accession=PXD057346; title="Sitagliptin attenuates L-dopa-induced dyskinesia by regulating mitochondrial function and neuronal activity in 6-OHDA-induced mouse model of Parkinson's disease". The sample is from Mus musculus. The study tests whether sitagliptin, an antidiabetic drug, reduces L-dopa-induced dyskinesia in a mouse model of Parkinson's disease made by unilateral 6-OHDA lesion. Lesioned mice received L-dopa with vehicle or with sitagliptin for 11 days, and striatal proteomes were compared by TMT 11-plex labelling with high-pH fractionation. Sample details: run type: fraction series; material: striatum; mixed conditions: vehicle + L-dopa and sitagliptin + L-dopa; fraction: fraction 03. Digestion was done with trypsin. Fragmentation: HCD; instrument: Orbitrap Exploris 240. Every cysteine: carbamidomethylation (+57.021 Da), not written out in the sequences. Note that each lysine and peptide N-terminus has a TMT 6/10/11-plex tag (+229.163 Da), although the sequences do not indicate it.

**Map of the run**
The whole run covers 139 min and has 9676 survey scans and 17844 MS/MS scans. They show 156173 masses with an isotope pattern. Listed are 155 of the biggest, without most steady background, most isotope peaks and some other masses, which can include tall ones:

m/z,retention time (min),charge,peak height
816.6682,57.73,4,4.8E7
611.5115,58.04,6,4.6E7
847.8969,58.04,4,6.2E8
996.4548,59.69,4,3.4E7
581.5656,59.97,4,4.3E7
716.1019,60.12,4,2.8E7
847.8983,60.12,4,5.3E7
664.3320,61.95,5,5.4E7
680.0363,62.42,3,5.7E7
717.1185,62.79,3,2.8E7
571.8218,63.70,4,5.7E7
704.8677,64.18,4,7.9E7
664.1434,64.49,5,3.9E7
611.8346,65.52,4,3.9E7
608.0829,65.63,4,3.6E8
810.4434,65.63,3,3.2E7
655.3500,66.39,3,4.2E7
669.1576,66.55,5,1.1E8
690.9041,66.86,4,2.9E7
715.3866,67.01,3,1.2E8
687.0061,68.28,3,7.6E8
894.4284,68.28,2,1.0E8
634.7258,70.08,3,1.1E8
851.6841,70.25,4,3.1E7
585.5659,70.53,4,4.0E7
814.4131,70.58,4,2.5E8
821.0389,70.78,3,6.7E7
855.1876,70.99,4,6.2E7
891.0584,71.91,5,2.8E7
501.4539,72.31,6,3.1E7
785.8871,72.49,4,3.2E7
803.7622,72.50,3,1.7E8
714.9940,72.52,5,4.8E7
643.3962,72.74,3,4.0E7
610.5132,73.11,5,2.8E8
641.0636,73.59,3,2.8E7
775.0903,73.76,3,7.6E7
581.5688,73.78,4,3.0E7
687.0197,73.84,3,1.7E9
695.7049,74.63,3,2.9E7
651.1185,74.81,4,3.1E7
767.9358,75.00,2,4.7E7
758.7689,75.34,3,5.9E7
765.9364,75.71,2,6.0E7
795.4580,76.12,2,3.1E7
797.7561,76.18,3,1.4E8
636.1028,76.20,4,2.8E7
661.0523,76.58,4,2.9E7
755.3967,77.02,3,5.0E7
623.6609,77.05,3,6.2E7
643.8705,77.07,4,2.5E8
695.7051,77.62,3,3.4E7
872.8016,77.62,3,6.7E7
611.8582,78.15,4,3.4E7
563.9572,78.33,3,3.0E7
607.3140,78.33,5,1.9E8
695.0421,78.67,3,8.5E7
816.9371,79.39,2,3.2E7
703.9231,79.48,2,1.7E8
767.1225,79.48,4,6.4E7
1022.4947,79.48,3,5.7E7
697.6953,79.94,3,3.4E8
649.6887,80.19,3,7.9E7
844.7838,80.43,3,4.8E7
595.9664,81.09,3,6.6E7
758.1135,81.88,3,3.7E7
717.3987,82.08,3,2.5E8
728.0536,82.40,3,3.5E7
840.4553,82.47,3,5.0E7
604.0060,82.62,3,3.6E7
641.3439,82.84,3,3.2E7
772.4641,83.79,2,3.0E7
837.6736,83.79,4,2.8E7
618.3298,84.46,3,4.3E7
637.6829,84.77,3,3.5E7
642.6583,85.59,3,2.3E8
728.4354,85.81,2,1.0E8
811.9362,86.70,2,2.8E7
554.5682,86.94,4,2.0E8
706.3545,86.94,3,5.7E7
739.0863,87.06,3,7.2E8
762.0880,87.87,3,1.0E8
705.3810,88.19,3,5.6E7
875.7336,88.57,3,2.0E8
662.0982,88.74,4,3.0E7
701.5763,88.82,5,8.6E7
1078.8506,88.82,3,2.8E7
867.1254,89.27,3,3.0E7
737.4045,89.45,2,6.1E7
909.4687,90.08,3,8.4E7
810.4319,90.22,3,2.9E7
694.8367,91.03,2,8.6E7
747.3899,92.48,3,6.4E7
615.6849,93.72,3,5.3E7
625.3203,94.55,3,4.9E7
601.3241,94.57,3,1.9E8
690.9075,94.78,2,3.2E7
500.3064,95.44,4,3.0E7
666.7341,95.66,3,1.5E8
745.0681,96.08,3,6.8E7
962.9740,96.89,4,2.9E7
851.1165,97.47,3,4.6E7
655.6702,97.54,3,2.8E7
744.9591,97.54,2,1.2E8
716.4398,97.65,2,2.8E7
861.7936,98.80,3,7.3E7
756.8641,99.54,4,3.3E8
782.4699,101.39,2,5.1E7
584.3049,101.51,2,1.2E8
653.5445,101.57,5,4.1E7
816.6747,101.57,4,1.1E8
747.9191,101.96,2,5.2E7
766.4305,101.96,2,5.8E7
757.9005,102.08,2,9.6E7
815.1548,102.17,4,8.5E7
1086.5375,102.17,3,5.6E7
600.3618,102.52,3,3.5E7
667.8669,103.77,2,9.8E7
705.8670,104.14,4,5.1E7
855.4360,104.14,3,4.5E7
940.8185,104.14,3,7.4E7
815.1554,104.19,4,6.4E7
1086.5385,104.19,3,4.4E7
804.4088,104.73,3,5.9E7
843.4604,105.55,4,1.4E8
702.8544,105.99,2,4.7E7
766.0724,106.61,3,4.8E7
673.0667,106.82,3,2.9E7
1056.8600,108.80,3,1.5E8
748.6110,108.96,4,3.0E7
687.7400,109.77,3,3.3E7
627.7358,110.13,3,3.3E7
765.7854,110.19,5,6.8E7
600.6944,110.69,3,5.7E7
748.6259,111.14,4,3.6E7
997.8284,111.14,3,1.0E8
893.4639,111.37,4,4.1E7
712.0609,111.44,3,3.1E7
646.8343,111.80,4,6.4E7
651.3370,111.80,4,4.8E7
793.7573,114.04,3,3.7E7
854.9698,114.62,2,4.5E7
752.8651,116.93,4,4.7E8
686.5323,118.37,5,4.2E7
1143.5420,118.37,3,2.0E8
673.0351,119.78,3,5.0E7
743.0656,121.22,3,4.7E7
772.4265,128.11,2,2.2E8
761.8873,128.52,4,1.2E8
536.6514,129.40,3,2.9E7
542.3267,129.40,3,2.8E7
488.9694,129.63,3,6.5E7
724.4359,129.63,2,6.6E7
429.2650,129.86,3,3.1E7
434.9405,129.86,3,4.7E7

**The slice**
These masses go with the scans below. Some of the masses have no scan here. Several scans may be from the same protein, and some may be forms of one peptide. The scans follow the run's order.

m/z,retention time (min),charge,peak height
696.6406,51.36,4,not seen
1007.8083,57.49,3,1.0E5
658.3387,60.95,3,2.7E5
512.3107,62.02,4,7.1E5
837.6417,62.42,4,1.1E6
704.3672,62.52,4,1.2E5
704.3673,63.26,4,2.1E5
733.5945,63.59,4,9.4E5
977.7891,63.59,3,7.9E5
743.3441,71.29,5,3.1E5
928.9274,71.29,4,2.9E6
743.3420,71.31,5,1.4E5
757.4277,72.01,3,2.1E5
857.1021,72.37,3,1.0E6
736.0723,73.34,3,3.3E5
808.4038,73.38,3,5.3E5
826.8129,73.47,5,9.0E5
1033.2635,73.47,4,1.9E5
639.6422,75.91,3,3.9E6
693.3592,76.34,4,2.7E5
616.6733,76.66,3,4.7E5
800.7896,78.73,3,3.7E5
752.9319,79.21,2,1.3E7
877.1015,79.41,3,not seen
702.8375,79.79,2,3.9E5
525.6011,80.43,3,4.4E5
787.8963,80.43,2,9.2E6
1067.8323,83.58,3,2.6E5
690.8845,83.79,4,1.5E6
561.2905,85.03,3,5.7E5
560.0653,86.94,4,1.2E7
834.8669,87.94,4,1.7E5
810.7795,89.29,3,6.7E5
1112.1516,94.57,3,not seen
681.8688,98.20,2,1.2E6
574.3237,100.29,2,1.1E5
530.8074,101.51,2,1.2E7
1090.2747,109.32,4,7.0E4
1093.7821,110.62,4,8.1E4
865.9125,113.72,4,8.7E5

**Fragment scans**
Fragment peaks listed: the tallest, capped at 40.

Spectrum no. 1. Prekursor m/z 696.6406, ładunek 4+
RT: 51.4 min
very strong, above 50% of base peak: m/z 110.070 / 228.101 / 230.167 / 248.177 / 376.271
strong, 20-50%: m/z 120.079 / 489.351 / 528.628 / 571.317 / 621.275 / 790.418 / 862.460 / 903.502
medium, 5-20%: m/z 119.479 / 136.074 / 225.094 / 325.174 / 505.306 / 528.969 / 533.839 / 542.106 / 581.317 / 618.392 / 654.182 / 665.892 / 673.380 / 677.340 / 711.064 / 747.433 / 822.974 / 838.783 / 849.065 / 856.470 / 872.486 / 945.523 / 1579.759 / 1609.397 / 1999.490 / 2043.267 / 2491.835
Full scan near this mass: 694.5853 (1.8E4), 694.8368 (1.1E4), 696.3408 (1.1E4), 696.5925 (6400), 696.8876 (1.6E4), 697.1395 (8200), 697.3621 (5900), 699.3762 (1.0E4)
Annotation:
  376.271 y1
  489.351 y2
  618.392 y3
  747.433 y4
  862.460 y5
  872.486 y11^2+
  677.340 b4
  790.418 b5
  903.502 b6
  528.628 b10^3+
  856.470 b11^2+
  571.317 b11^3+
  110.070 H immonium
  230.167 whole tag
Leading candidate: CSSILLHGKEQPLDEELK, highly likely, 90%

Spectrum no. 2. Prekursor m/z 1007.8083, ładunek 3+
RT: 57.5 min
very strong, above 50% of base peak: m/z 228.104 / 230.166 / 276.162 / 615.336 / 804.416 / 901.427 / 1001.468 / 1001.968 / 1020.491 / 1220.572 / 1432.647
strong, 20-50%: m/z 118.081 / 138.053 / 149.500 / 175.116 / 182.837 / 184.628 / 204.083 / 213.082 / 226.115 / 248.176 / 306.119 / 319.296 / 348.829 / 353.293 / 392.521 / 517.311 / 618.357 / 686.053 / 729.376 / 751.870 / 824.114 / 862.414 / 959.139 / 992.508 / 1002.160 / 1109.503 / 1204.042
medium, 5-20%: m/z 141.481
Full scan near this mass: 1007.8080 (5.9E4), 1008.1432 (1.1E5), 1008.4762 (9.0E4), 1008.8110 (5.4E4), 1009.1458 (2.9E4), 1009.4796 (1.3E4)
Annotation:
  175.116 y1
  276.162 y2
  615.336 y5
  729.376 y6
  1220.572 y10
  1432.647 y12
  1001.468 y17^2+
  1109.503 y19^2+
  517.311 b3
  618.357 b4
  804.416 b6
  1020.491 b8
  751.870 b12^2+
  901.427 b15^2+
  1204.042 b20^2+
  213.082 internal-PD
  226.115 internal-PQ
  230.166 whole tag
  1001.968 y17^2+ iso1
Leading candidate: SSLTGESEPQTRSPDFTNENPLETR, highly likely, 90%

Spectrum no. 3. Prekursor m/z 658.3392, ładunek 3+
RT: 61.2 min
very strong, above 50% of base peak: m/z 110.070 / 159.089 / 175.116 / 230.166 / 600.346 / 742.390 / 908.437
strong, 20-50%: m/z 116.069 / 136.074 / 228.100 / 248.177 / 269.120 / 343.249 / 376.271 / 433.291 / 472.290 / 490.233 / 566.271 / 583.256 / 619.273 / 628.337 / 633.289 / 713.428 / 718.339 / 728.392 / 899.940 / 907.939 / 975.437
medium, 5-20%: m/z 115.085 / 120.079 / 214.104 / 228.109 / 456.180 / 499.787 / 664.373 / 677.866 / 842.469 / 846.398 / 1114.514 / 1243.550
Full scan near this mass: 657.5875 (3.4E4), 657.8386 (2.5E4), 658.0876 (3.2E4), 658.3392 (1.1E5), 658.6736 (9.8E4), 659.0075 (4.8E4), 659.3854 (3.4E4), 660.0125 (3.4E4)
Annotation:
  175.116 y1
  490.233 y3
  619.273 y4
  718.339 y5
  846.398 y6
  975.437 y7
  566.271 y8^2+
  343.249 b1
  472.290 b2
  600.346 b3
  713.428 b4
  842.469 b5
  499.787 b6^2+
  628.337 b8^2+
  677.866 b9^2+
  742.390 b10^2+
  899.940 b12^2+
  1114.514 y8-NH3
  1243.550 y9-NH3
  159.089 W immonium
  230.166 whole tag
Leading candidate: LEQLEREQVEWER, almost certain, 99%

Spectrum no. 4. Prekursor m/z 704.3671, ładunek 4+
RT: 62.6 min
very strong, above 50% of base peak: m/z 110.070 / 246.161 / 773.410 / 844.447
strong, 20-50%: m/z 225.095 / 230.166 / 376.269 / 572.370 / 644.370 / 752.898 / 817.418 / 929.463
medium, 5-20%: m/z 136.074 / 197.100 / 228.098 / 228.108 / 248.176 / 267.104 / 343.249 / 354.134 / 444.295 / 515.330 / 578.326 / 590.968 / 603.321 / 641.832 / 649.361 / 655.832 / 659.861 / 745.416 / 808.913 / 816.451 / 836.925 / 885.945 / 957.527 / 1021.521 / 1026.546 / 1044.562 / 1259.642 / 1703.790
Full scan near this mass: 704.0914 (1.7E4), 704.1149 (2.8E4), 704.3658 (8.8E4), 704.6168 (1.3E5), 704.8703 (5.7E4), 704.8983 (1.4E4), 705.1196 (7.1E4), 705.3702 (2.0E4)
Annotation:
  603.321 y10^2+
  659.861 y11^2+
  752.898 y12^2+
  817.418 y13^2+
  885.945 y14^2+
  590.968 y14^3+
  929.463 y15^2+
  1021.521 y17^2+
  343.249 b1
  444.295 b2
  515.330 b3
  644.370 b4
  773.410 b5
  844.447 b6
  957.527 b7
  1044.562 b8
  655.832 b10^2+
  808.913 y13-NH3^2+
  1026.546 b8-H2O
  745.416 a5
  816.451 a6
  197.100 internal-SH-CO
  225.095 internal-SH
  267.104 internal-HE
  354.134 internal-SHE
  110.070 H immonium
  230.166 whole tag
Leading candidate: ITAEEAISHEWISGNAASDKNI, highly likely, 90%

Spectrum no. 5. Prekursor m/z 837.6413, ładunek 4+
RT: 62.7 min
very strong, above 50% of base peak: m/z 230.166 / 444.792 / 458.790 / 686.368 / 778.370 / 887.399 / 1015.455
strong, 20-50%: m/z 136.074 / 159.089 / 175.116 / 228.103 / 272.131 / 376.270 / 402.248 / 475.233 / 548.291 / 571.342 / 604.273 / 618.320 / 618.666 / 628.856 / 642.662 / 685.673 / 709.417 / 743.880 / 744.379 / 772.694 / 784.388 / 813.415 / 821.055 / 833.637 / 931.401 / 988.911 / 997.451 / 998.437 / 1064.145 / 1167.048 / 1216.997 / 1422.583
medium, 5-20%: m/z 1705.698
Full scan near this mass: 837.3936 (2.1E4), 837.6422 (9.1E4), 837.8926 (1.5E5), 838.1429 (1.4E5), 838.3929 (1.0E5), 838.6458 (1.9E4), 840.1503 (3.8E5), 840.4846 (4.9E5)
Annotation:
  175.116 y1
  475.233 y3
  604.273 y4
  887.399 y6
  1015.455 y7
  1422.583 y10
  1705.698 y13
  931.401 y14^2+
  988.911 y15^2+
  402.248 b3^2+
  458.790 b4^2+
  571.342 b6^2+
  628.856 b7^2+
  686.368 b8^2+
  743.880 b9^2+
  548.291 b10^3+
  642.662 b13^3+
  685.673 b14^3+
  1167.048 b16^2+
  778.370 b16^3+
  821.055 b17^3+
  272.131 y2-NH3
  997.451 y7-H2O
  998.437 y7-NH3
  813.415 b10-NH3^2+
  136.074 Y immonium
  159.089 W immonium
  230.166 whole tag
  744.379 b9^2+ iso1
Leading candidate: ESKLPQDDDRPADEYDQPWEWNR, almost certain, 99%

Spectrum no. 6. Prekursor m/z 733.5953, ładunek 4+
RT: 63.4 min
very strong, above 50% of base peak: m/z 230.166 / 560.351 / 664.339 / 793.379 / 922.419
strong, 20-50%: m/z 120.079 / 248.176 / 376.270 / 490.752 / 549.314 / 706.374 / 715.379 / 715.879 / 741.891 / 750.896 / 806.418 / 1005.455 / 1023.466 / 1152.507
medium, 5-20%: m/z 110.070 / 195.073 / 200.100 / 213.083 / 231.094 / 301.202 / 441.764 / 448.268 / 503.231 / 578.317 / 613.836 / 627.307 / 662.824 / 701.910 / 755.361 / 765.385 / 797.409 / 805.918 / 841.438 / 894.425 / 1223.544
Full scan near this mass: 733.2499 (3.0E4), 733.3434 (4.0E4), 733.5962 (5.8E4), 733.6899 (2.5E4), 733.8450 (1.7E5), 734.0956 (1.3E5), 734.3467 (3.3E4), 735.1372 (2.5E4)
Annotation:
  376.270 y1
  560.351 y3
  490.752 y6^2+
  627.307 y8^2+
  662.824 y9^2+
  755.361 y11^2+
  301.202 b1
  448.268 b2
  549.314 b3
  664.339 b4
  793.379 b5
  922.419 b6
  1023.466 b7
  1152.507 b8
  1223.544 b9
  441.764 y6-H3PO4^2+
  578.317 y8-H3PO4^2+
  613.836 y9-H3PO4^2+
  706.374 y11-H3PO4^2+
  741.891 y12-H3PO4^2+
  805.918 y13-H3PO4^2+
  841.438 y14-H3PO4^2+
  1005.455 b7-H2O
  765.385 a5
  894.425 a6
  200.100 internal-AQ
  213.083 internal-ET-H2O
  231.094 internal-ET
  120.079 F immonium
  230.166 whole tag
  806.418 y13-H3PO4^2+ iso1
Leading candidate: AFTDEETEAQAGQASWPRS[+79.9663]PSK, almost certain, 98%

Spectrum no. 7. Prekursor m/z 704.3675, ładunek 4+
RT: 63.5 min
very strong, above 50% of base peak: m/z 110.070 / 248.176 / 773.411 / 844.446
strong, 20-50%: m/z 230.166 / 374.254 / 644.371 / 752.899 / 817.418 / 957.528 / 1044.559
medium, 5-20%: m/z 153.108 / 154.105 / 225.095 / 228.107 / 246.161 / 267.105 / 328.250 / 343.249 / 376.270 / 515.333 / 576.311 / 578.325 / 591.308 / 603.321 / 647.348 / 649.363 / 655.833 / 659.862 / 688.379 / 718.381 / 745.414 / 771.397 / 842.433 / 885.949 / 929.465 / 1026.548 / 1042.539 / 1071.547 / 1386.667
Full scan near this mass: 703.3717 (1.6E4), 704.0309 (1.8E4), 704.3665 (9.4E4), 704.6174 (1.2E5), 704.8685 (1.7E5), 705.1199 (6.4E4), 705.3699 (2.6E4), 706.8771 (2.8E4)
Same precursor as scan 4. Shared peaks include that scan's b8, b10^2+, y10^2+, y11^2+, y12^2+, y13^2+, y14^2+ and y15^2+.
Annotation:
  603.321 y10^2+
  659.862 y11^2+
  752.899 y12^2+
  817.418 y13^2+
  885.949 y14^2+
  929.465 y15^2+
  343.249 b1
  515.333 b3
  644.371 b4
  773.411 b5
  844.446 b6
  957.528 b7
  1044.559 b8
  591.308 b9^2+
  655.833 b10^2+
  1026.548 b8-H2O
  745.414 a5
  225.095 internal-SH
  267.105 internal-HE
  110.070 H immonium
  230.166 whole tag
Leading candidate: ITAEEAISHEWISGNAASDKNI, highly likely, 90%

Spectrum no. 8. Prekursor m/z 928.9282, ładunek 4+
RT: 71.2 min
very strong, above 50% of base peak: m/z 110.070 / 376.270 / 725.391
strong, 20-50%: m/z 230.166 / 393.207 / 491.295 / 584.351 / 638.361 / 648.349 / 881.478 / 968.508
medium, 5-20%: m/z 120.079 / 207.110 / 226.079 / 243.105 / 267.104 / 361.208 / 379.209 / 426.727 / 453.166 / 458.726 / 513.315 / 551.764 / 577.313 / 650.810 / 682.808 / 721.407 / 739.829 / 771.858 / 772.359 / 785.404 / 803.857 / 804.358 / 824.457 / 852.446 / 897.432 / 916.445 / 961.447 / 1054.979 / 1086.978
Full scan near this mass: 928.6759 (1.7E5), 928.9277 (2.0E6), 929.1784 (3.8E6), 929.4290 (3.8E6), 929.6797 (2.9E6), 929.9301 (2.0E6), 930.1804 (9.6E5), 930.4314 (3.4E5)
Annotation:
  376.270 y1
  491.295 y2
  638.361 y3
  725.391 y4
  824.457 y5
  881.478 y6
  968.508 y7
  577.313 b3
  648.349 b4
  785.404 b5
  393.207 b5^2+
  916.445 b6
  458.726 b6^2+
  551.764 b7^2+
  682.808 b9^2+
  739.829 b10^2+
  803.857 b11^2+
  513.315 b3-CH4SO
  584.351 b4-CH4SO
  721.407 b5-CH4SO
  852.446 b6-CH4SO
  243.105 internal-NQ
  267.104 internal-HE
  453.166 internal-HEAD
  110.070 H immonium
  120.079 F immonium
  230.166 whole tag
  804.358 b11^2+ iso1
Leading candidate: M[+15.9949]TVAHMWFDNQIHEADTTENQSGVSFDK, almost certain, 99%

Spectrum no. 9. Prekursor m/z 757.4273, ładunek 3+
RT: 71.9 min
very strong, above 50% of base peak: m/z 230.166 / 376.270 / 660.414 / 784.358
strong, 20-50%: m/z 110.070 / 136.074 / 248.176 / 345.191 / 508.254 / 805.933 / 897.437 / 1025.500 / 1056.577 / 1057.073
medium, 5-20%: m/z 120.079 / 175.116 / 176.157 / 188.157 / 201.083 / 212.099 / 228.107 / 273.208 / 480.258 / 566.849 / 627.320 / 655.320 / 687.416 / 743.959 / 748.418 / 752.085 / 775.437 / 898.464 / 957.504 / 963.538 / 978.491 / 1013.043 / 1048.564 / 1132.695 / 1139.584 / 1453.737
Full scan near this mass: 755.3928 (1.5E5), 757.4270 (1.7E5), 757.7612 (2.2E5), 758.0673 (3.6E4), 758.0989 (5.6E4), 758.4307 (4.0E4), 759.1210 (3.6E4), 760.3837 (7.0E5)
Annotation:
  376.270 y1
  660.414 y4
  775.437 y5
  1132.695 y6
  566.849 y6^2+
  687.416 y8^2+
  743.959 y9^2+
  963.538 y12^2+
  345.191 b1
  508.254 b2
  655.320 b3
  784.358 b4
  897.437 b5
  1025.500 b6
  748.418 b8^2+
  805.933 b9^2+
  898.464 b11^2+
  480.258 a2
  627.320 a3
  120.079 F immonium
  136.074 Y immonium
  230.166 whole tag
Leading candidate: DYFEIQIKDGQVK, almost certain, 99%

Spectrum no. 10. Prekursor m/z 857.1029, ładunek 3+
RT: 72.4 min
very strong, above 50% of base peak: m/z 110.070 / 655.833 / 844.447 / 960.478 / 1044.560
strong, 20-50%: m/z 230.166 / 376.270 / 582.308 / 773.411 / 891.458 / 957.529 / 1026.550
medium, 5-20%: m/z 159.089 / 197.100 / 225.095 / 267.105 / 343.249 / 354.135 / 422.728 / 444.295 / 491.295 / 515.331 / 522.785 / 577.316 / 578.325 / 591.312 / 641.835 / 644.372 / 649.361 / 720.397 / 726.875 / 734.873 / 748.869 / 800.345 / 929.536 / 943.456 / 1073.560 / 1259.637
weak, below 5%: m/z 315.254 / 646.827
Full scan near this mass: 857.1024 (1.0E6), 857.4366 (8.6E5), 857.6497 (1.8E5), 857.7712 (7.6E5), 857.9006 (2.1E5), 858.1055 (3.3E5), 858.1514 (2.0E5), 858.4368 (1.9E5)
Relative to scan 4, this peptide measures about 245.15 Da lighter. The peaks in common include that scan's b2, b3, b4, b5, b6, b7, b8 and b10^2+.
Annotation:
  376.270 y1
  491.295 y2
  578.325 y3
  649.361 y4
  720.397 y5
  891.458 y7
  960.478 y8
  1073.560 y9
  1259.637 y10
  343.249 b1
  444.295 b2
  515.331 b3
  644.372 b4
  773.411 b5
  844.447 b6
  957.529 b7
  1044.560 b8
  591.312 b9^2+
  655.833 b10^2+
  748.869 b11^2+
  943.456 y8-NH3
  1026.550 b8-H2O
  582.308 b9-H2O^2+
  646.827 b10-H2O^2+
  315.254 a1
  929.536 a7
  197.100 internal-SH-CO
  225.095 internal-SH
  267.105 internal-HE
  354.135 internal-SHE
  110.070 H immonium
  159.089 W immonium
  230.166 whole tag
Leading candidate: ITAEEAISHEWIS[-18.0106]GNAASDK, highly likely, 90%

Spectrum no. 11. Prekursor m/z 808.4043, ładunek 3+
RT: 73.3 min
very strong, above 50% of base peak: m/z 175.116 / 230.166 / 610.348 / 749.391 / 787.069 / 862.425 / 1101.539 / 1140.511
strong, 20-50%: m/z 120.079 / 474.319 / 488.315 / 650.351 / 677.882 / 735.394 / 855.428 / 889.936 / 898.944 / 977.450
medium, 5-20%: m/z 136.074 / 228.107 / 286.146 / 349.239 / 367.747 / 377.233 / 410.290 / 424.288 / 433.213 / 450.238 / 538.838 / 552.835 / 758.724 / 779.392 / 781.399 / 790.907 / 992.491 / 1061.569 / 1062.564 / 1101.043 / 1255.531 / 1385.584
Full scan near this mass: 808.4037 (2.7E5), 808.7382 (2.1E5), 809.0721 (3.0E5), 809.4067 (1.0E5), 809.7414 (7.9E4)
Annotation:
  175.116 y1
  450.238 y3
  650.351 y5
  779.392 y6
  377.233 b1
  367.747 b2^2+
  424.288 b3^2+
  488.315 b4^2+
  552.835 b5^2+
  610.348 b6^2+
  749.391 b8^2+
  286.146 y2-NH3
  433.213 y3-NH3
  862.425 y7-CH4SO
  977.450 y8-CH4SO
  1140.511 y9-CH4SO
  1255.531 y10-CH4SO
  349.239 a1
  787.069 prec-CH4SO^3+
  120.079 F immonium
  136.074 Y immonium
  230.166 whole tag
Leading candidate: FKLQEDYDM[+15.9949]ESLFQR, almost certain, 99%

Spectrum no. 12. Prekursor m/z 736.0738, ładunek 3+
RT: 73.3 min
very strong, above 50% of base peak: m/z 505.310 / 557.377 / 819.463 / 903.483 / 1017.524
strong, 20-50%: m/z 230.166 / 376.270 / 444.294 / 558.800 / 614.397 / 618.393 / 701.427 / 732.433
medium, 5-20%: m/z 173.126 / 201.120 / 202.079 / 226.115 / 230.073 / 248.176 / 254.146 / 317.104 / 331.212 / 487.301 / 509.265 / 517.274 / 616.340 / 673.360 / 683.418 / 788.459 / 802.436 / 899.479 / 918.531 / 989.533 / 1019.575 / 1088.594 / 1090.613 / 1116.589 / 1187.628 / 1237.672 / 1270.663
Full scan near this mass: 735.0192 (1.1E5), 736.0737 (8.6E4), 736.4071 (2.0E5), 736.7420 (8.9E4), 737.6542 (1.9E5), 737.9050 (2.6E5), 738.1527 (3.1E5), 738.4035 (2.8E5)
Annotation:
  376.270 y1
  505.310 y2
  618.393 y3
  732.433 y4
  819.463 y5
  918.531 y6
  1019.575 y7
  1090.613 y8
  331.212 b1
  444.294 b2
  557.377 b3
  614.397 b4
  701.427 b5
  788.459 b6
  903.483 b7
  1017.524 b8
  1116.589 b9
  1187.628 b10
  487.301 y2-H2O
  802.436 y5-NH3
  683.418 b5-H2O
  1270.663 b11-H2O
  989.533 a8
  1088.594 a9
  173.126 internal-TV-CO
  201.120 internal-TV
  202.079 internal-SN
  230.073 internal-DN
  317.104 internal-SDN
  230.166 whole tag
Leading candidate: TLLGSSDNVATVSNIEK, almost certain, 99%

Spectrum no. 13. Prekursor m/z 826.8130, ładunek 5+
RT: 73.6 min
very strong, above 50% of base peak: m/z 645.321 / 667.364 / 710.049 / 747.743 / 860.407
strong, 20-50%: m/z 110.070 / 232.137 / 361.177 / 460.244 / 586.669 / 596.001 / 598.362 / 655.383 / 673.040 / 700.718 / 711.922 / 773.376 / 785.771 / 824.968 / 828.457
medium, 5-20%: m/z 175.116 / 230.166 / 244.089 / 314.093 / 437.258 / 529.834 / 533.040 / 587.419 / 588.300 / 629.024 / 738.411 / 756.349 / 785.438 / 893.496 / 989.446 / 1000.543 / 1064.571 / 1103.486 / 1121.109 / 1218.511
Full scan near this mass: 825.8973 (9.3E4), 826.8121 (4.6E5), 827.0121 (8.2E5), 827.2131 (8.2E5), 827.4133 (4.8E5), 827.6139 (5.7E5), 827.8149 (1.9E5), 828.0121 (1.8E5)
Annotation:
  175.116 y1
  232.137 y2
  361.177 y3
  460.244 y4
  588.300 y5
  645.321 y6
  773.376 y7
  860.407 y8
  989.446 y9
  1103.486 y10
  1218.511 y11
  587.419 b1
  529.834 b5^2+
  598.362 b6^2+
  655.383 b7^2+
  437.258 b7^3+
  711.922 b8^2+
  824.968 b10^2+
  893.496 b11^2+
  596.001 b11^3+
  629.024 b12^3+
  1000.543 b13^2+
  667.364 b13^3+
  1064.571 b14^2+
  710.049 b14^3+
  1121.109 b15^2+
  747.743 b15^3+
  785.438 b16^3+
  756.349 y7-NH3
  244.089 internal-DQ
  110.070 H immonium
  230.166 whole tag
  785.771 b16^3+ iso1
Leading candidate: KPLNFHNLPEHVDQLLQVDSEDNESQGQVEGR, almost certain, 99%

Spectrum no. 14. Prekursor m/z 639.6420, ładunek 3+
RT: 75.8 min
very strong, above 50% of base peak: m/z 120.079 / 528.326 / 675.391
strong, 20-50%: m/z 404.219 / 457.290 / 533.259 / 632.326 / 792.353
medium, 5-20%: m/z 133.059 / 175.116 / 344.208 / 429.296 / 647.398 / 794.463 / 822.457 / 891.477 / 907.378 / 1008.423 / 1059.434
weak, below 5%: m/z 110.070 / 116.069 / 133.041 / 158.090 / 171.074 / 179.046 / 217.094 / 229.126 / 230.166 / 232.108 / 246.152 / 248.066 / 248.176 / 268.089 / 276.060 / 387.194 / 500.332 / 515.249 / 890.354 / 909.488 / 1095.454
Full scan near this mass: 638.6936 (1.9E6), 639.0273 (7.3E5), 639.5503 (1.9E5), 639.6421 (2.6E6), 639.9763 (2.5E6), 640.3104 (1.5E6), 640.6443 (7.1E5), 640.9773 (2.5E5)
Annotation:
  175.116 y1
  246.152 y2
  404.219 y4
  533.259 y5
  632.326 y6
  792.353 y7
  907.378 y8
  1008.423 y9
  1095.454 y10
  344.208 b1
  457.290 b2
  528.326 b3
  675.391 b4
  822.457 b5
  909.488 b6
  158.090 y1-NH3
  229.126 y2-NH3
  387.194 y4-NH3
  515.249 y5-H2O
  890.354 y8-NH3
  891.477 b6-H2O
  429.296 a2
  500.332 a3
  647.398 a4
  794.463 a5
  248.066 internal-N[+0.9840]C-CO
  276.060 internal-N[+0.9840]C
  120.079 F immonium
  133.041 C(cam) immonium
  230.166 whole tag
Leading candidate: NIAFFSTN[+0.9840]CVEGTAR, almost certain, 99%

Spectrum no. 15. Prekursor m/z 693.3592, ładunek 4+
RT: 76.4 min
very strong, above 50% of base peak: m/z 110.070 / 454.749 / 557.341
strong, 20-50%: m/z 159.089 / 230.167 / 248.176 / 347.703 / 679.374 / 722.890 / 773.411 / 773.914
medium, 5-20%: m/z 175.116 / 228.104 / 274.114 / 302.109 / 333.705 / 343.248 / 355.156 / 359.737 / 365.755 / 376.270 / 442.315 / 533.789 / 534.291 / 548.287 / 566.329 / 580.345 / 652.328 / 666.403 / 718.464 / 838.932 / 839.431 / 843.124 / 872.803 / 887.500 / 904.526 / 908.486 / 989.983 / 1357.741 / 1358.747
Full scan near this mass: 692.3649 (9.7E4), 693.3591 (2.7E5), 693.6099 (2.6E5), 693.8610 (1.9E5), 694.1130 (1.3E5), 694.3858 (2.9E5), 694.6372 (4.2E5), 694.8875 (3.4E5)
Annotation:
  175.116 y1
  718.464 y4
  359.737 y4^2+
  904.526 y6
  566.329 y8^2+
  1357.741 y10
  679.374 y10^2+
  722.890 y11^2+
  773.411 y12^2+
  838.932 y13^2+
  343.248 b1
  442.315 b2
  557.341 b3
  347.703 b4^2+
  908.486 b6
  454.749 b6^2+
  887.500 y6-NH3
  274.114 internal-DW-CO
  302.109 internal-DW
  355.156 internal-PEQ
  110.070 H immonium
  159.089 W immonium
  230.167 whole tag
  773.914 y12^2+ iso1
  839.431 y13^2+ iso1
  1358.747 y10 iso1
Leading candidate: IVDHVDWMTSPEQVADSVKR, almost certain, 99%

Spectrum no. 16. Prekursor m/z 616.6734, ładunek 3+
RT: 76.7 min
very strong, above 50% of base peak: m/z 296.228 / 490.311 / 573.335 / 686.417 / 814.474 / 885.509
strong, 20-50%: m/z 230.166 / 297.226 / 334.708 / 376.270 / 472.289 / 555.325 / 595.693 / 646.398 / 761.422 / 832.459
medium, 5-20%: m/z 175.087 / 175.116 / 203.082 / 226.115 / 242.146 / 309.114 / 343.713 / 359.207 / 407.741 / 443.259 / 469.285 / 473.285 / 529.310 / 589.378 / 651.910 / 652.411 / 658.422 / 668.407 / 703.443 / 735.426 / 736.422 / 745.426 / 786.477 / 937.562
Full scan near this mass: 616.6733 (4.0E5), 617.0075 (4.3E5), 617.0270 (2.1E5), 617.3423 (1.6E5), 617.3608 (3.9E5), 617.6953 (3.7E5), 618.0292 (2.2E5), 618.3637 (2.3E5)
Annotation:
  376.270 y1
  490.311 y2
  589.378 y3
  646.398 y4
  761.422 y5
  832.459 y6
  359.207 b1
  472.289 b2
  573.335 b3
  686.417 b4
  814.474 b5
  885.509 b6
  473.285 y2-NH3
  555.325 b3-H2O
  668.407 b4-H2O
  658.422 a4
  786.477 a5
  175.087 internal-AM-CO
  203.082 internal-AM
  242.146 internal-LQ
  230.166 whole tag
Leading candidate: ELTLQAMADGVNK, almost certain, 99%

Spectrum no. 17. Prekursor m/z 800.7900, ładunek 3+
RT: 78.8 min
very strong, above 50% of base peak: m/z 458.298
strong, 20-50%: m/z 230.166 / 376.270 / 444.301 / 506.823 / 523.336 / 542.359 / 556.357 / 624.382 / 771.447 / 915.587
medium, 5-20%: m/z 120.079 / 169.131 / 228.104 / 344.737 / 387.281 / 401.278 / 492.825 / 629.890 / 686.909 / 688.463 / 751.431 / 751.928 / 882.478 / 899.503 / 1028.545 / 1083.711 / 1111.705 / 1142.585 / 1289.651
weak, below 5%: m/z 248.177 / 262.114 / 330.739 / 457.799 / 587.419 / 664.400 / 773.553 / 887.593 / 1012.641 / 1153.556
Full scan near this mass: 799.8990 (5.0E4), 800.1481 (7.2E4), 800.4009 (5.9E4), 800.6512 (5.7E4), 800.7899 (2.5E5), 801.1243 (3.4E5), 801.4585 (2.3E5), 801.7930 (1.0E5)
Annotation:
  376.270 y1
  523.336 y2
  624.382 y3
  771.447 y4
  899.503 y5
  1028.545 y6
  1142.585 y7
  1289.651 y8
  587.419 b1
  688.463 b2
  344.737 b2^2+
  401.278 b3^2+
  915.587 b4
  458.298 b4^2+
  1012.641 b5
  506.823 b5^2+
  1111.705 b6
  556.357 b6^2+
  629.890 b7^2+
  686.909 b8^2+
  751.431 b9^2+
  882.478 y5-NH3
  773.553 a3
  887.593 a4
  1083.711 a6
  262.114 internal-FN
  120.079 F immonium
  230.166 whole tag
  751.928 b9^2+ iso1
Leading candidate: KTLNPVFNEQFTFK, almost certain, 99%

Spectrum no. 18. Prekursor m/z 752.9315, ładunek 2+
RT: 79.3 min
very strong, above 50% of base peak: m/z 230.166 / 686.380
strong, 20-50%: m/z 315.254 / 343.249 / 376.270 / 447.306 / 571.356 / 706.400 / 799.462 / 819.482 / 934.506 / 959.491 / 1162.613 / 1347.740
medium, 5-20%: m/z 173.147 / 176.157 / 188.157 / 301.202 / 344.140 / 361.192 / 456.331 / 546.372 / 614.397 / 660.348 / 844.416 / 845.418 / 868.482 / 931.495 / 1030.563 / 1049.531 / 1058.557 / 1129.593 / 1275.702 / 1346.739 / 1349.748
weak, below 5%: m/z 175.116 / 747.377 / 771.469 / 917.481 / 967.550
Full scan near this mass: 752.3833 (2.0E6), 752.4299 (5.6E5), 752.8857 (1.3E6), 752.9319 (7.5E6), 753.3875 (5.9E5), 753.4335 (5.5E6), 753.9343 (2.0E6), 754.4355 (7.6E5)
Annotation:
  376.270 y1
  447.306 y2
  546.372 y3
  706.400 y4
  819.482 y5
  934.506 y6
  1049.531 y7
  1162.613 y8
  343.249 b1
  456.331 b2
  571.356 b3
  686.380 b4
  799.462 b5
  959.491 b6
  1058.557 b7
  1129.593 b8
  917.481 y6-NH3
  315.254 a1
  771.469 a5
  931.495 a6
  1030.563 a7
  344.140 internal-LDD
  230.166 whole tag
Leading candidate: ILDDICVAK, almost certain, 99%

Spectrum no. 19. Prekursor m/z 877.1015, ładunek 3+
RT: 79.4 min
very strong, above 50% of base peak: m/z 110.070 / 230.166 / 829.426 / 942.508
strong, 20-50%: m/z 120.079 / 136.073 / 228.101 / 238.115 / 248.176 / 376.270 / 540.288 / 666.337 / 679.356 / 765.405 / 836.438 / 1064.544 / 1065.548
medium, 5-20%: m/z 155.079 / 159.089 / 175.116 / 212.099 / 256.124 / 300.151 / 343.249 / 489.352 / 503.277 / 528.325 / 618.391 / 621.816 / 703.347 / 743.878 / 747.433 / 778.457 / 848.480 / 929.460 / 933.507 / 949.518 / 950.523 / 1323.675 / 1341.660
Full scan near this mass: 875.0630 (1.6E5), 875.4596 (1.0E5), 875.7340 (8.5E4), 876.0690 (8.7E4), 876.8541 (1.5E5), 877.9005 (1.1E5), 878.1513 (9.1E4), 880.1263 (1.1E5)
Annotation:
  376.270 y1
  489.352 y2
  618.391 y3
  747.433 y4
  848.480 y5
  343.249 b1
  528.325 b3
  829.426 b5
  942.508 b6
  540.288 b7^2+
  621.816 b8^2+
  703.347 b9^2+
  1323.675 y9-CH4SO
  110.070 H immonium
  136.073 Y immonium
  159.089 W immonium
  230.166 whole tag
Leading candidate: INAWDLHYYM[+15.9949]TQTEELK, almost certain, 99%

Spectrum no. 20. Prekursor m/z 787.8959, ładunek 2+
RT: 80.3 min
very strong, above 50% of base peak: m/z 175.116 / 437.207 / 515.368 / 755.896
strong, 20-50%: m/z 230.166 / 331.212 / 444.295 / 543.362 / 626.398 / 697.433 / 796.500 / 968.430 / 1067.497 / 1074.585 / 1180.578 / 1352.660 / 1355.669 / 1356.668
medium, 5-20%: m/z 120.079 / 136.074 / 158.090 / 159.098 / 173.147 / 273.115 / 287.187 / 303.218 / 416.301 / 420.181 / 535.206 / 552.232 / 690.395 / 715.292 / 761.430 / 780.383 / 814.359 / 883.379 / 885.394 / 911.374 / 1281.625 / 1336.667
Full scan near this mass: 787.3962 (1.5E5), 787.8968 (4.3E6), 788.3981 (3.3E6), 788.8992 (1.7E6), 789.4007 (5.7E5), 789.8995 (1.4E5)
Annotation:
  175.116 y1
  437.207 y3
  552.232 y4
  715.292 y5
  814.359 y6
  885.394 y7
  331.212 b1
  444.295 b2
  543.362 b3
  690.395 b4
  761.430 b5
  158.090 y1-NH3
  273.115 y2-NH3
  420.181 y3-NH3
  535.206 y4-NH3
  968.430 y8-CH4SO
  1067.497 y9-CH4SO
  1180.578 y10-CH4SO
  626.398 b4-CH4SO
  697.433 b5-CH4SO
  796.500 b6-CH4SO
  1074.585 b8-CH4SO
  303.218 a1
  416.301 a2
  515.368 a3
  755.896 prec-CH4SO^2+
  120.079 F immonium
  136.074 Y immonium
  230.166 whole tag
Leading candidate: TLVM[+15.9949]AVYDFDR, almost certain, 99%

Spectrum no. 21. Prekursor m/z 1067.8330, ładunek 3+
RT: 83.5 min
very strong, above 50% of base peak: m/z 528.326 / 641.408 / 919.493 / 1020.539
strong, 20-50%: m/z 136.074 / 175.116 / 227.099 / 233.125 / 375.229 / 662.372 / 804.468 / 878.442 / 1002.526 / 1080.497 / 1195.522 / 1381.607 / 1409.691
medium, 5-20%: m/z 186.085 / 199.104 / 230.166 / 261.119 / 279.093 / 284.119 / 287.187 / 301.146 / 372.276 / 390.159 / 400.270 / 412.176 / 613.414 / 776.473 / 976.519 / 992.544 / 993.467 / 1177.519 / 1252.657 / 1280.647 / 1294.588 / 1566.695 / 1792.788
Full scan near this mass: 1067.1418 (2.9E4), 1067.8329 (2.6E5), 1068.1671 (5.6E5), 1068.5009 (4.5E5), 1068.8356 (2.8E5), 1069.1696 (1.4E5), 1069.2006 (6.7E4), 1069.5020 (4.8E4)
Annotation:
  175.116 y1
  375.229 y3
  662.372 y6
  878.442 y8
  993.467 y9
  1080.497 y10
  1195.522 y11
  1294.588 y12
  1566.695 y15
  1792.788 y17
  287.187 b1
  400.270 b2
  528.326 b3
  641.408 b4
  804.468 b5
  919.493 b6
  1020.539 b7
  1280.647 b9
  1409.691 b10
  1177.519 y11-H2O
  1002.526 b7-H2O
  372.276 a2
  613.414 a4
  776.473 a5
  992.544 a7
  1252.657 a9
  186.085 internal-GQ
  199.104 internal-TP
  227.099 internal-EP
  233.125 internal-PY-CO
  261.119 internal-PY
  279.093 internal-YD
  284.119 internal-PEG
  390.159 internal-PYE
  412.176 internal-PEGQ
  136.074 Y immonium
  230.166 whole tag
Leading candidate: GIQLYDTPYEPEGQSVDSDSESTVSLR, almost certain, 99%

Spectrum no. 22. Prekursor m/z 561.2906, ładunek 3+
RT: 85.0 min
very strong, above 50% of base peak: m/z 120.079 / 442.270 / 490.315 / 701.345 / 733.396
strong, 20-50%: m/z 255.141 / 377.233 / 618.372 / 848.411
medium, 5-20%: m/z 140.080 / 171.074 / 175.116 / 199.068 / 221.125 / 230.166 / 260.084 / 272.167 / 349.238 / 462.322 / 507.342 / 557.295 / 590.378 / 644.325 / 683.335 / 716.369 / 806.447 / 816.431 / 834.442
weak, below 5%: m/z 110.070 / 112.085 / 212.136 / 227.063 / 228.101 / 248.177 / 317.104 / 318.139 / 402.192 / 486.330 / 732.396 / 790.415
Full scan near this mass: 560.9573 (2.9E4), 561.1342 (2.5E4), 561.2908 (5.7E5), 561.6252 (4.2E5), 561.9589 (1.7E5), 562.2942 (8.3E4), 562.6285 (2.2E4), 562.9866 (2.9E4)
Annotation:
  175.116 y1
  272.167 y2
  442.270 y4
  557.295 y5
  644.325 y6
  701.345 y7
  848.411 y8
  377.233 b1
  490.315 b2
  618.372 b3
  733.396 b4
  834.442 b5
  255.141 y2-NH3
  683.335 y7-H2O
  716.369 b4-NH3
  816.431 b5-H2O
  349.238 a1
  462.322 a2
  590.378 a3
  806.447 a5
  260.084 internal-GSD
  317.104 internal-GSDG
  112.085 R-NH3 immonium
  120.079 F immonium
  230.166 whole tag
Leading candidate: FLQDTFGSDGLPR, almost certain, 99%

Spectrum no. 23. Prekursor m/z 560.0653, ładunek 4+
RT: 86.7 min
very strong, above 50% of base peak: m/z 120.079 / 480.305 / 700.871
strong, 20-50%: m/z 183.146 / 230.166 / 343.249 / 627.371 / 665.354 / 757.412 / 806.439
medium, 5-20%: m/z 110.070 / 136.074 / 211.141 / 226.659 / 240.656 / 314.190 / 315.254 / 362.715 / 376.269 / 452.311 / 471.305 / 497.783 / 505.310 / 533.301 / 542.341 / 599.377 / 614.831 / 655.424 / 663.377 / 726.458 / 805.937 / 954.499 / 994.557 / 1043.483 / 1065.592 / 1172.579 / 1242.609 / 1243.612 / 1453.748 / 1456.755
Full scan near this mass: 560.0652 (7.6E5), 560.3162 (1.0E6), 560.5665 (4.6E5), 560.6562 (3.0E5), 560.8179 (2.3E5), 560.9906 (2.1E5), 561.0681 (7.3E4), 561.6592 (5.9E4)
Annotation:
  614.831 y10^2+
  665.354 y11^2+
  343.249 b1
  471.305 b3
  315.254 a1
Leading candidate: LAGPLARTVAELQRDNQR, about even, 50% or something else, about even, 50%

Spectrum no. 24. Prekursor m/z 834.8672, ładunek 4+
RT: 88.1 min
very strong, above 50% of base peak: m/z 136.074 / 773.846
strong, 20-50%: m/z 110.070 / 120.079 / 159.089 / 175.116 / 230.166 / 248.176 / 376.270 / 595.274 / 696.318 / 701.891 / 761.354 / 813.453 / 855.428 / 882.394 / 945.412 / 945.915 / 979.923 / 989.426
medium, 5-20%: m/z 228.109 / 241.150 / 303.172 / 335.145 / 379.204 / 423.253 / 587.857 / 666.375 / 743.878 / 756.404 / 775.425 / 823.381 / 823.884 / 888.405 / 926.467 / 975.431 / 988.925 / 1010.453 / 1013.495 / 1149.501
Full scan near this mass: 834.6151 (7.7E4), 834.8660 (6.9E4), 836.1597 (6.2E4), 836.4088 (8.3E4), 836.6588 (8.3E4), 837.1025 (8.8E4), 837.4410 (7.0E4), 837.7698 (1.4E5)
Annotation:
  175.116 y1
  303.172 y2
  595.274 y4
  696.318 y5
  882.394 y6
  1010.453 y7
  761.354 b4
  773.846 b10^2+
  823.381 b11^2+
  945.412 b13^2+
  988.925 b14^2+
  979.923 b14-H2O^2+
  136.074 Y immonium
  159.089 W immonium
  230.166 whole tag
  823.884 b11^2+ iso1
  945.915 b13^2+ iso1
  989.426 b14^2+ iso1
Leading candidate: ETWDDRWVNDVEDSYGQQWTYEQR with an M+2 precursor, highly likely, 90%

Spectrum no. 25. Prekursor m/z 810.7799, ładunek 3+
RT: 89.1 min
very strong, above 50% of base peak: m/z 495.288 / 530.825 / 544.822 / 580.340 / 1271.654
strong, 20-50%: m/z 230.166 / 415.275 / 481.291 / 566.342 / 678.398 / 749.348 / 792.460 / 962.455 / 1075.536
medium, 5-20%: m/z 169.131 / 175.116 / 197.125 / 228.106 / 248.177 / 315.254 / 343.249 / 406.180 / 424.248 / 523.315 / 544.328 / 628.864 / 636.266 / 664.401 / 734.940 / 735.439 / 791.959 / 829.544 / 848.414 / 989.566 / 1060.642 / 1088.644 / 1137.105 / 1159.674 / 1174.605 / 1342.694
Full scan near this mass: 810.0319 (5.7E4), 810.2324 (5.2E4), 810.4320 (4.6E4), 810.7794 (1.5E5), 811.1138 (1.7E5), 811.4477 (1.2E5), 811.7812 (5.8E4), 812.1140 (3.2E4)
Annotation:
  175.116 y1
  406.180 y3
  636.266 y5
  749.348 y6
  848.414 y7
  962.455 y8
  1075.536 y9
  1174.605 y10
  1271.654 y11
  1342.694 y12
  343.249 b1
  829.544 b3
  415.275 b3^2+
  989.566 b4
  495.288 b4^2+
  1088.644 b5
  544.822 b5^2+
  1159.674 b6
  580.340 b6^2+
  628.864 b7^2+
  678.398 b8^2+
  734.940 b9^2+
  791.959 b10^2+
  315.254 a1
  1060.642 a5
  169.131 internal-PV-CO
  197.125 internal-PV
  424.248 internal-PVLN
  523.315 internal-PVLNV
  230.166 whole tag
  735.439 b9^2+ iso1
  792.460 b10^2+ iso1
Leading candidate: LKECVAPVLNVLTECAR, almost certain, 99%

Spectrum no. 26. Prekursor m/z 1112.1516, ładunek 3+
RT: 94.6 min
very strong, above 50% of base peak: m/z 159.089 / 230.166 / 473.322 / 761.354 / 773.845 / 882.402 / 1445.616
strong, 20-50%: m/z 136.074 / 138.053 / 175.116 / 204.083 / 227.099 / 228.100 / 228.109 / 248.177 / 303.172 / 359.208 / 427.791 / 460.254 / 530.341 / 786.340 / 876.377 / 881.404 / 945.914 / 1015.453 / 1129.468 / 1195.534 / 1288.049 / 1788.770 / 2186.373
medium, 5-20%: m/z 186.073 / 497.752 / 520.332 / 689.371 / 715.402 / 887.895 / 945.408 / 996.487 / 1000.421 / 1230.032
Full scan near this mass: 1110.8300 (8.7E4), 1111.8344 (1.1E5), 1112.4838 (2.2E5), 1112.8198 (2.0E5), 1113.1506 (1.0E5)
Annotation:
  175.116 y1
  303.172 y2
  882.402 y6
  1195.534 y9
  1445.616 y11
  1788.770 y14
  1230.032 y19^2+
  359.208 b1
  460.254 b2
  761.354 b4
  876.377 b5
  773.845 b10^2+
  887.895 b12^2+
  945.408 b13^2+
  1000.421 y16-H2O^2+
  1015.453 b6-NH3
  136.074 Y immonium
  159.089 W immonium
  230.166 whole tag
  945.914 b13^2+ iso1
Leading candidate: ETWDDRWVNDVEDSYGQQWTYEQR, highly likely, 90%

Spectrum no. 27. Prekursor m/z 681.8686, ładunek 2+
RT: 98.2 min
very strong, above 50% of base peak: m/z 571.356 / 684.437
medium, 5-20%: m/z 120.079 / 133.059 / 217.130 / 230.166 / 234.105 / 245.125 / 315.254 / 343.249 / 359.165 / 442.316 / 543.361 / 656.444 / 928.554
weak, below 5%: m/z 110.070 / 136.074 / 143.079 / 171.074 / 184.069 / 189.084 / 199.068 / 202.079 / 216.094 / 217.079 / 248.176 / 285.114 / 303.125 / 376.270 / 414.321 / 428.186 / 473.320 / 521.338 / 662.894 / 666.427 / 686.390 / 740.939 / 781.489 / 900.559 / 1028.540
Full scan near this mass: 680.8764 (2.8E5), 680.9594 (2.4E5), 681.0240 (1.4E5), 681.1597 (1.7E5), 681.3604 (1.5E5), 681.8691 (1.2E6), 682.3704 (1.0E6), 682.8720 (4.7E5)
Annotation:
  133.059 y1
  234.105 y2
  343.249 b1
  442.316 b2
  571.356 b3
  684.437 b4
  781.489 b5
  928.554 b6
  216.094 y2-H2O
  217.079 y2-NH3
  303.125 y3-H2O
  666.427 b4-H2O
  315.254 a1
  414.321 a2
  543.361 a3
  656.444 a4
  900.559 a6
  171.074 internal-ST-H2O
  184.069 internal-NS-H2O
  189.084 internal-ST
  202.079 internal-NS
  217.130 internal-PF-CO
  245.125 internal-PF
  359.165 internal-PFN
  120.079 F immonium
  230.166 whole tag
Leading candidate: IVEIPFNSTN, almost certain, 99%

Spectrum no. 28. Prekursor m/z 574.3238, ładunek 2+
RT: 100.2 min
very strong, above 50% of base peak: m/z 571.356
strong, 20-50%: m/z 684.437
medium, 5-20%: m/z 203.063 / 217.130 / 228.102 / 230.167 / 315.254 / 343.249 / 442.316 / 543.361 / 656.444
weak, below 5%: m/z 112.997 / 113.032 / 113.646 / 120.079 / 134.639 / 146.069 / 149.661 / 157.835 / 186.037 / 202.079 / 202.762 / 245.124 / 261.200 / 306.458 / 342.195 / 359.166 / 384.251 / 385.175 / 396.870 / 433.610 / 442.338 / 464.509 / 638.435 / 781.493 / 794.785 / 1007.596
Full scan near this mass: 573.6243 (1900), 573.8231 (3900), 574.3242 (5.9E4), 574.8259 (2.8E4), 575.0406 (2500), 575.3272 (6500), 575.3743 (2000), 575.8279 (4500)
Relative to scan 27, this peptide measures about 215.09 Da lighter. Recurring here: that scan's b1, b2, b3, b4 and b5.
Annotation:
  343.249 b1
  442.316 b2
  571.356 b3
  684.437 b4
  781.493 b5
  202.079 y2-H2O
  203.063 y2-NH3
  315.254 a1
  543.361 a3
  656.444 a4
  217.130 internal-PF-CO
  245.124 internal-PF
  342.195 internal-VEI
  359.166 internal-PFN
  120.079 F immonium
  230.167 whole tag
Leading candidate: IVEIPFNS, highly likely, 95%

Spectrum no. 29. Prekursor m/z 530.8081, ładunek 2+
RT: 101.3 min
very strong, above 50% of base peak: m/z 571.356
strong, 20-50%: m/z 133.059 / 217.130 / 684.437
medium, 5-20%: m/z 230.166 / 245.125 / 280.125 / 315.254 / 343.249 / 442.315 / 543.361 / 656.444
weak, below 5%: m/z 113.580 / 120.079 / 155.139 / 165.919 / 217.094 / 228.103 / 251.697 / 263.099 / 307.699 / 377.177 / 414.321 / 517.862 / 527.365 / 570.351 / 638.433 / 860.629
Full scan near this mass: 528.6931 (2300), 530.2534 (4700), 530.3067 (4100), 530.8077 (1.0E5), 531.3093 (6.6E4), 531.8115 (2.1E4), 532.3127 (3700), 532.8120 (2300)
Against scan 28, the neutral mass is about 87.03 Da lighter. The peaks in common include scan 28's b1, b2, b3 and b4.
Annotation:
  133.059 y1
  280.125 y2
  377.177 y3
  343.249 b1
  442.315 b2
  571.356 b3
  684.437 b4
  263.099 y2-NH3
  315.254 a1
  414.321 a2
  543.361 a3
  656.444 a4
  217.130 internal-PF-CO
  245.125 internal-PF
  120.079 F immonium
  230.166 whole tag
Leading candidate: IVEIPFN, almost certain, 99%

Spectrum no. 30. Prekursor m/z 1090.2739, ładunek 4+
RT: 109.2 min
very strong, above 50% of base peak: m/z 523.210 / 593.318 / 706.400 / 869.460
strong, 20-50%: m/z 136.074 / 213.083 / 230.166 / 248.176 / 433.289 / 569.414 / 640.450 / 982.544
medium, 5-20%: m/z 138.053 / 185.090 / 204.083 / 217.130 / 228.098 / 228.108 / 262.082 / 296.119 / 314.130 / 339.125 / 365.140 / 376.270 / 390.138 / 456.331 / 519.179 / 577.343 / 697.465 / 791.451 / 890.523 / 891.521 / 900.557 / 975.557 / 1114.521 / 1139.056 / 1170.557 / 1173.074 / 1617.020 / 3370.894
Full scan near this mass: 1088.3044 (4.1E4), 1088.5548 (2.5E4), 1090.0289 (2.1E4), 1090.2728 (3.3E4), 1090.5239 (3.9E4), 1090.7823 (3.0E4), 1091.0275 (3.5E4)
Annotation:
  376.270 y1
  433.289 y2
  593.318 y3
  706.400 y4
  869.460 y5
  982.544 y6
  296.119 internal-PDT-H2O
  314.130 internal-PDT
  523.210 internal-PFYD
  136.074 Y immonium
  230.166 whole tag
Leading candidate: N[+0.9840]M[+15.9949]QEPIALHEMDTSN[+0.9840]GVLLPFYDPDTSIIYLCGK, about even, 45% or N[+0.9840]M[+15.9949]QEPIALHEMDTSNGVLLPFYDPDTSIIYLCGK with an M+1 precursor, less likely, 5% or something else, about even, 50%

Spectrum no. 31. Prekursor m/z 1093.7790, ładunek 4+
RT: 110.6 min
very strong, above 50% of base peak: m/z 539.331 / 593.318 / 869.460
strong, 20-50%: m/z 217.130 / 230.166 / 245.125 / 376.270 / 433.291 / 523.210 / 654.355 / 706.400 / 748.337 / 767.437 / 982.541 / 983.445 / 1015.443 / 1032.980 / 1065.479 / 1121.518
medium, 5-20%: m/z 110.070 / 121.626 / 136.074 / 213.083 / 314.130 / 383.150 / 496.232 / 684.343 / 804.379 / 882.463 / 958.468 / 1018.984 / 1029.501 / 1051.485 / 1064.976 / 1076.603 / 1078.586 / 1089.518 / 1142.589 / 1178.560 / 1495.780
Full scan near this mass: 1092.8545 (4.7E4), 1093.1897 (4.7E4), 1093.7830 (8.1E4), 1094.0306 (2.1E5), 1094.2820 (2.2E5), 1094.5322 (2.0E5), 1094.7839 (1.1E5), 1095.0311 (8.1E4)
Annotation:
  376.270 y1
  433.291 y2
  593.318 y3
  706.400 y4
  869.460 y5
  982.541 y6
  1495.780 y11
  748.337 b4
  958.468 b6
  1029.501 b7
  1142.589 b8
  1015.443 b16^2+
  1064.976 b17^2+
  1121.518 b18^2+
  684.343 b4-CH4SO
  1078.586 b8-CH4SO
  1089.518 prec-NH3^4+
  213.083 internal-DP
  217.130 internal-PF-CO
  245.125 internal-PF
  314.130 internal-PDT
  523.210 internal-PFYD
  110.070 H immonium
  136.074 Y immonium
  230.166 whole tag
  1065.479 b17^2+ iso1
Leading candidate: NM[+15.9949]QEPIALHEM[+15.9949]DTSNGVLLPFYDPDTSIIYLCGK, highly likely, 90%

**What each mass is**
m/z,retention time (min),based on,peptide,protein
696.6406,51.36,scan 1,CSSILLHGKEQPLDEELK,Atp1a1
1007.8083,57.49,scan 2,SSLTGESEPQTRSPDFTNENPLETR,Atp1a1
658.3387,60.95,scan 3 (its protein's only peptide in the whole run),LEQLEREQVEWER,Enah (rests on one peptide)
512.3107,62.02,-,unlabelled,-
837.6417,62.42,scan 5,ESKLPQDDDRPADEYDQPWEWNR,Shb
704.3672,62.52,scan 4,ITAEEAISHEWISGNAASDKNI,Camkv
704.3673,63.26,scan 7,ITAEEAISHEWISGNAASDKNI,Camkv
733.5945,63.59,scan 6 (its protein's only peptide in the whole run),AFTDEETEAQAGQASWPRS[+79.9663]PSK,Dmwd (rests on one peptide)
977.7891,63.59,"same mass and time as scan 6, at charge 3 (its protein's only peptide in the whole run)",AFTDEETEAQAGQASWPRS[+79.9663]PSK,Dmwd (rests on one peptide)
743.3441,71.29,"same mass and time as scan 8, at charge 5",M[+15.9949]TVAHMWFDNQIHEADTTENQSGVSFDK,Atp1a1
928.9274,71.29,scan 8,M[+15.9949]TVAHMWFDNQIHEADTTENQSGVSFDK,Atp1a1
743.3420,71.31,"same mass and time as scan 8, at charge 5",M[+15.9949]TVAHMWFDNQIHEADTTENQSGVSFDK,Atp1a1
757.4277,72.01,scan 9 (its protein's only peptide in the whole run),DYFEIQIKDGQVK,Rnf14 (rests on one peptide)
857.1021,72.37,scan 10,ITAEEAISHEWIS[-18.0106]GNAASDK,Camkv
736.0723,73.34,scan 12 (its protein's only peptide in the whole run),TLLGSSDNVATVSNIEK,Fam169a (rests on one peptide)
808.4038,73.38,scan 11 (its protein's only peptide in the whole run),FKLQEDYDM[+15.9949]ESLFQR,Serpinb9 (rests on one peptide)
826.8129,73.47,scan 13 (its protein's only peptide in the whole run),KPLNFHNLPEHVDQLLQVDSEDNESQGQVEGR,Rnf123 (rests on one peptide)
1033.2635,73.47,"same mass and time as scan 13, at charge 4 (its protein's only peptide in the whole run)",KPLNFHNLPEHVDQLLQVDSEDNESQGQVEGR,Rnf123 (rests on one peptide)
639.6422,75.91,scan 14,NIAFFSTN[+0.9840]CVEGTAR,Atp1a1
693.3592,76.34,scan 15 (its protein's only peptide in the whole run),IVDHVDWMTSPEQVADSVKR,Snx13 (rests on one peptide)
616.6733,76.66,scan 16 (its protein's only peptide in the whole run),ELTLQAMADGVNK,Pcsk2 (rests on one peptide)
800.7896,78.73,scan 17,KTLNPVFNEQFTFK,Syt1
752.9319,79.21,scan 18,ILDDICVAK,Kars1
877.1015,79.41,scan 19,INAWDLHYYM[+15.9949]TQTEELK,Nln
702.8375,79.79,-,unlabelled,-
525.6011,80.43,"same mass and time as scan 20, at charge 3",TLVM[+15.9949]AVYDFDR,Syt1
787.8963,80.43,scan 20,TLVM[+15.9949]AVYDFDR,Syt1
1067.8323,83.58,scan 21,GIQLYDTPYEPEGQSVDSDSESTVSLR,Shb
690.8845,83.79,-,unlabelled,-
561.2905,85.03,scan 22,FLQDTFGSDGLPR,Man2b1
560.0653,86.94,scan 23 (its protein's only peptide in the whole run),LAGPLARTVAELQRDNQR (uncertain),"Smtnl2, if the peptide is right (rests on one peptide)"
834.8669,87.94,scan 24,ETWDDRWVNDVEDSYGQQWTYEQR with an M+2 precursor,Atp1a1
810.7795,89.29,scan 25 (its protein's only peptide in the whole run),LKECVAPVLNVLTECAR,Ric8a (rests on one peptide)
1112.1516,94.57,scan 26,ETWDDRWVNDVEDSYGQQWTYEQR,Atp1a1
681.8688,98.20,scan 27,IVEIPFNSTN,Atp1a1
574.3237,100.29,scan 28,IVEIPFNS,Atp1a1
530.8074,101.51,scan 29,IVEIPFN,Atp1a1
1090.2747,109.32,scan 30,N[+0.9840]M[+15.9949]QEPIALHEMDTSN[+0.9840]GVLLPFYDPDTSIIYLCGK (only a guess),"Coro1c, if the peptide is right"
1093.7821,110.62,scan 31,NM[+15.9949]QEPIALHEM[+15.9949]DTSNGVLLPFYDPDTSIIYLCGK,Coro1c
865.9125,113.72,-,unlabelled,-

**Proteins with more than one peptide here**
- Scans 1, 2, 8, 14, 24, 26, 27, 28 and 29: 8 peptides of Sodium/potassium-transporting ATPase subunit alpha-1 (Atp1a1, Q8VDN2). These scans cover residues 216-255, 386-413, 477-486, 518-535 and 888-911 of its 1023 residues.
- Scans 4, 7 and 10: 2 peptides of CaM kinase-like vesicle-associated protein (Camkv, Q3UHL1). These scans cover residues 275-296 of its 512 residues.
- Scans 5 and 21: 2 peptides of SH2 domain-containing adapter protein B (Shb, Q6PD21). These scans cover residues 287-313 and 316-338 of its 503 residues.
- Scans 17 and 20: 2 peptides of Synaptotagmin-1 (Syt1, P46096). These scans cover residues 200-213 and 223-233 of its 421 residues.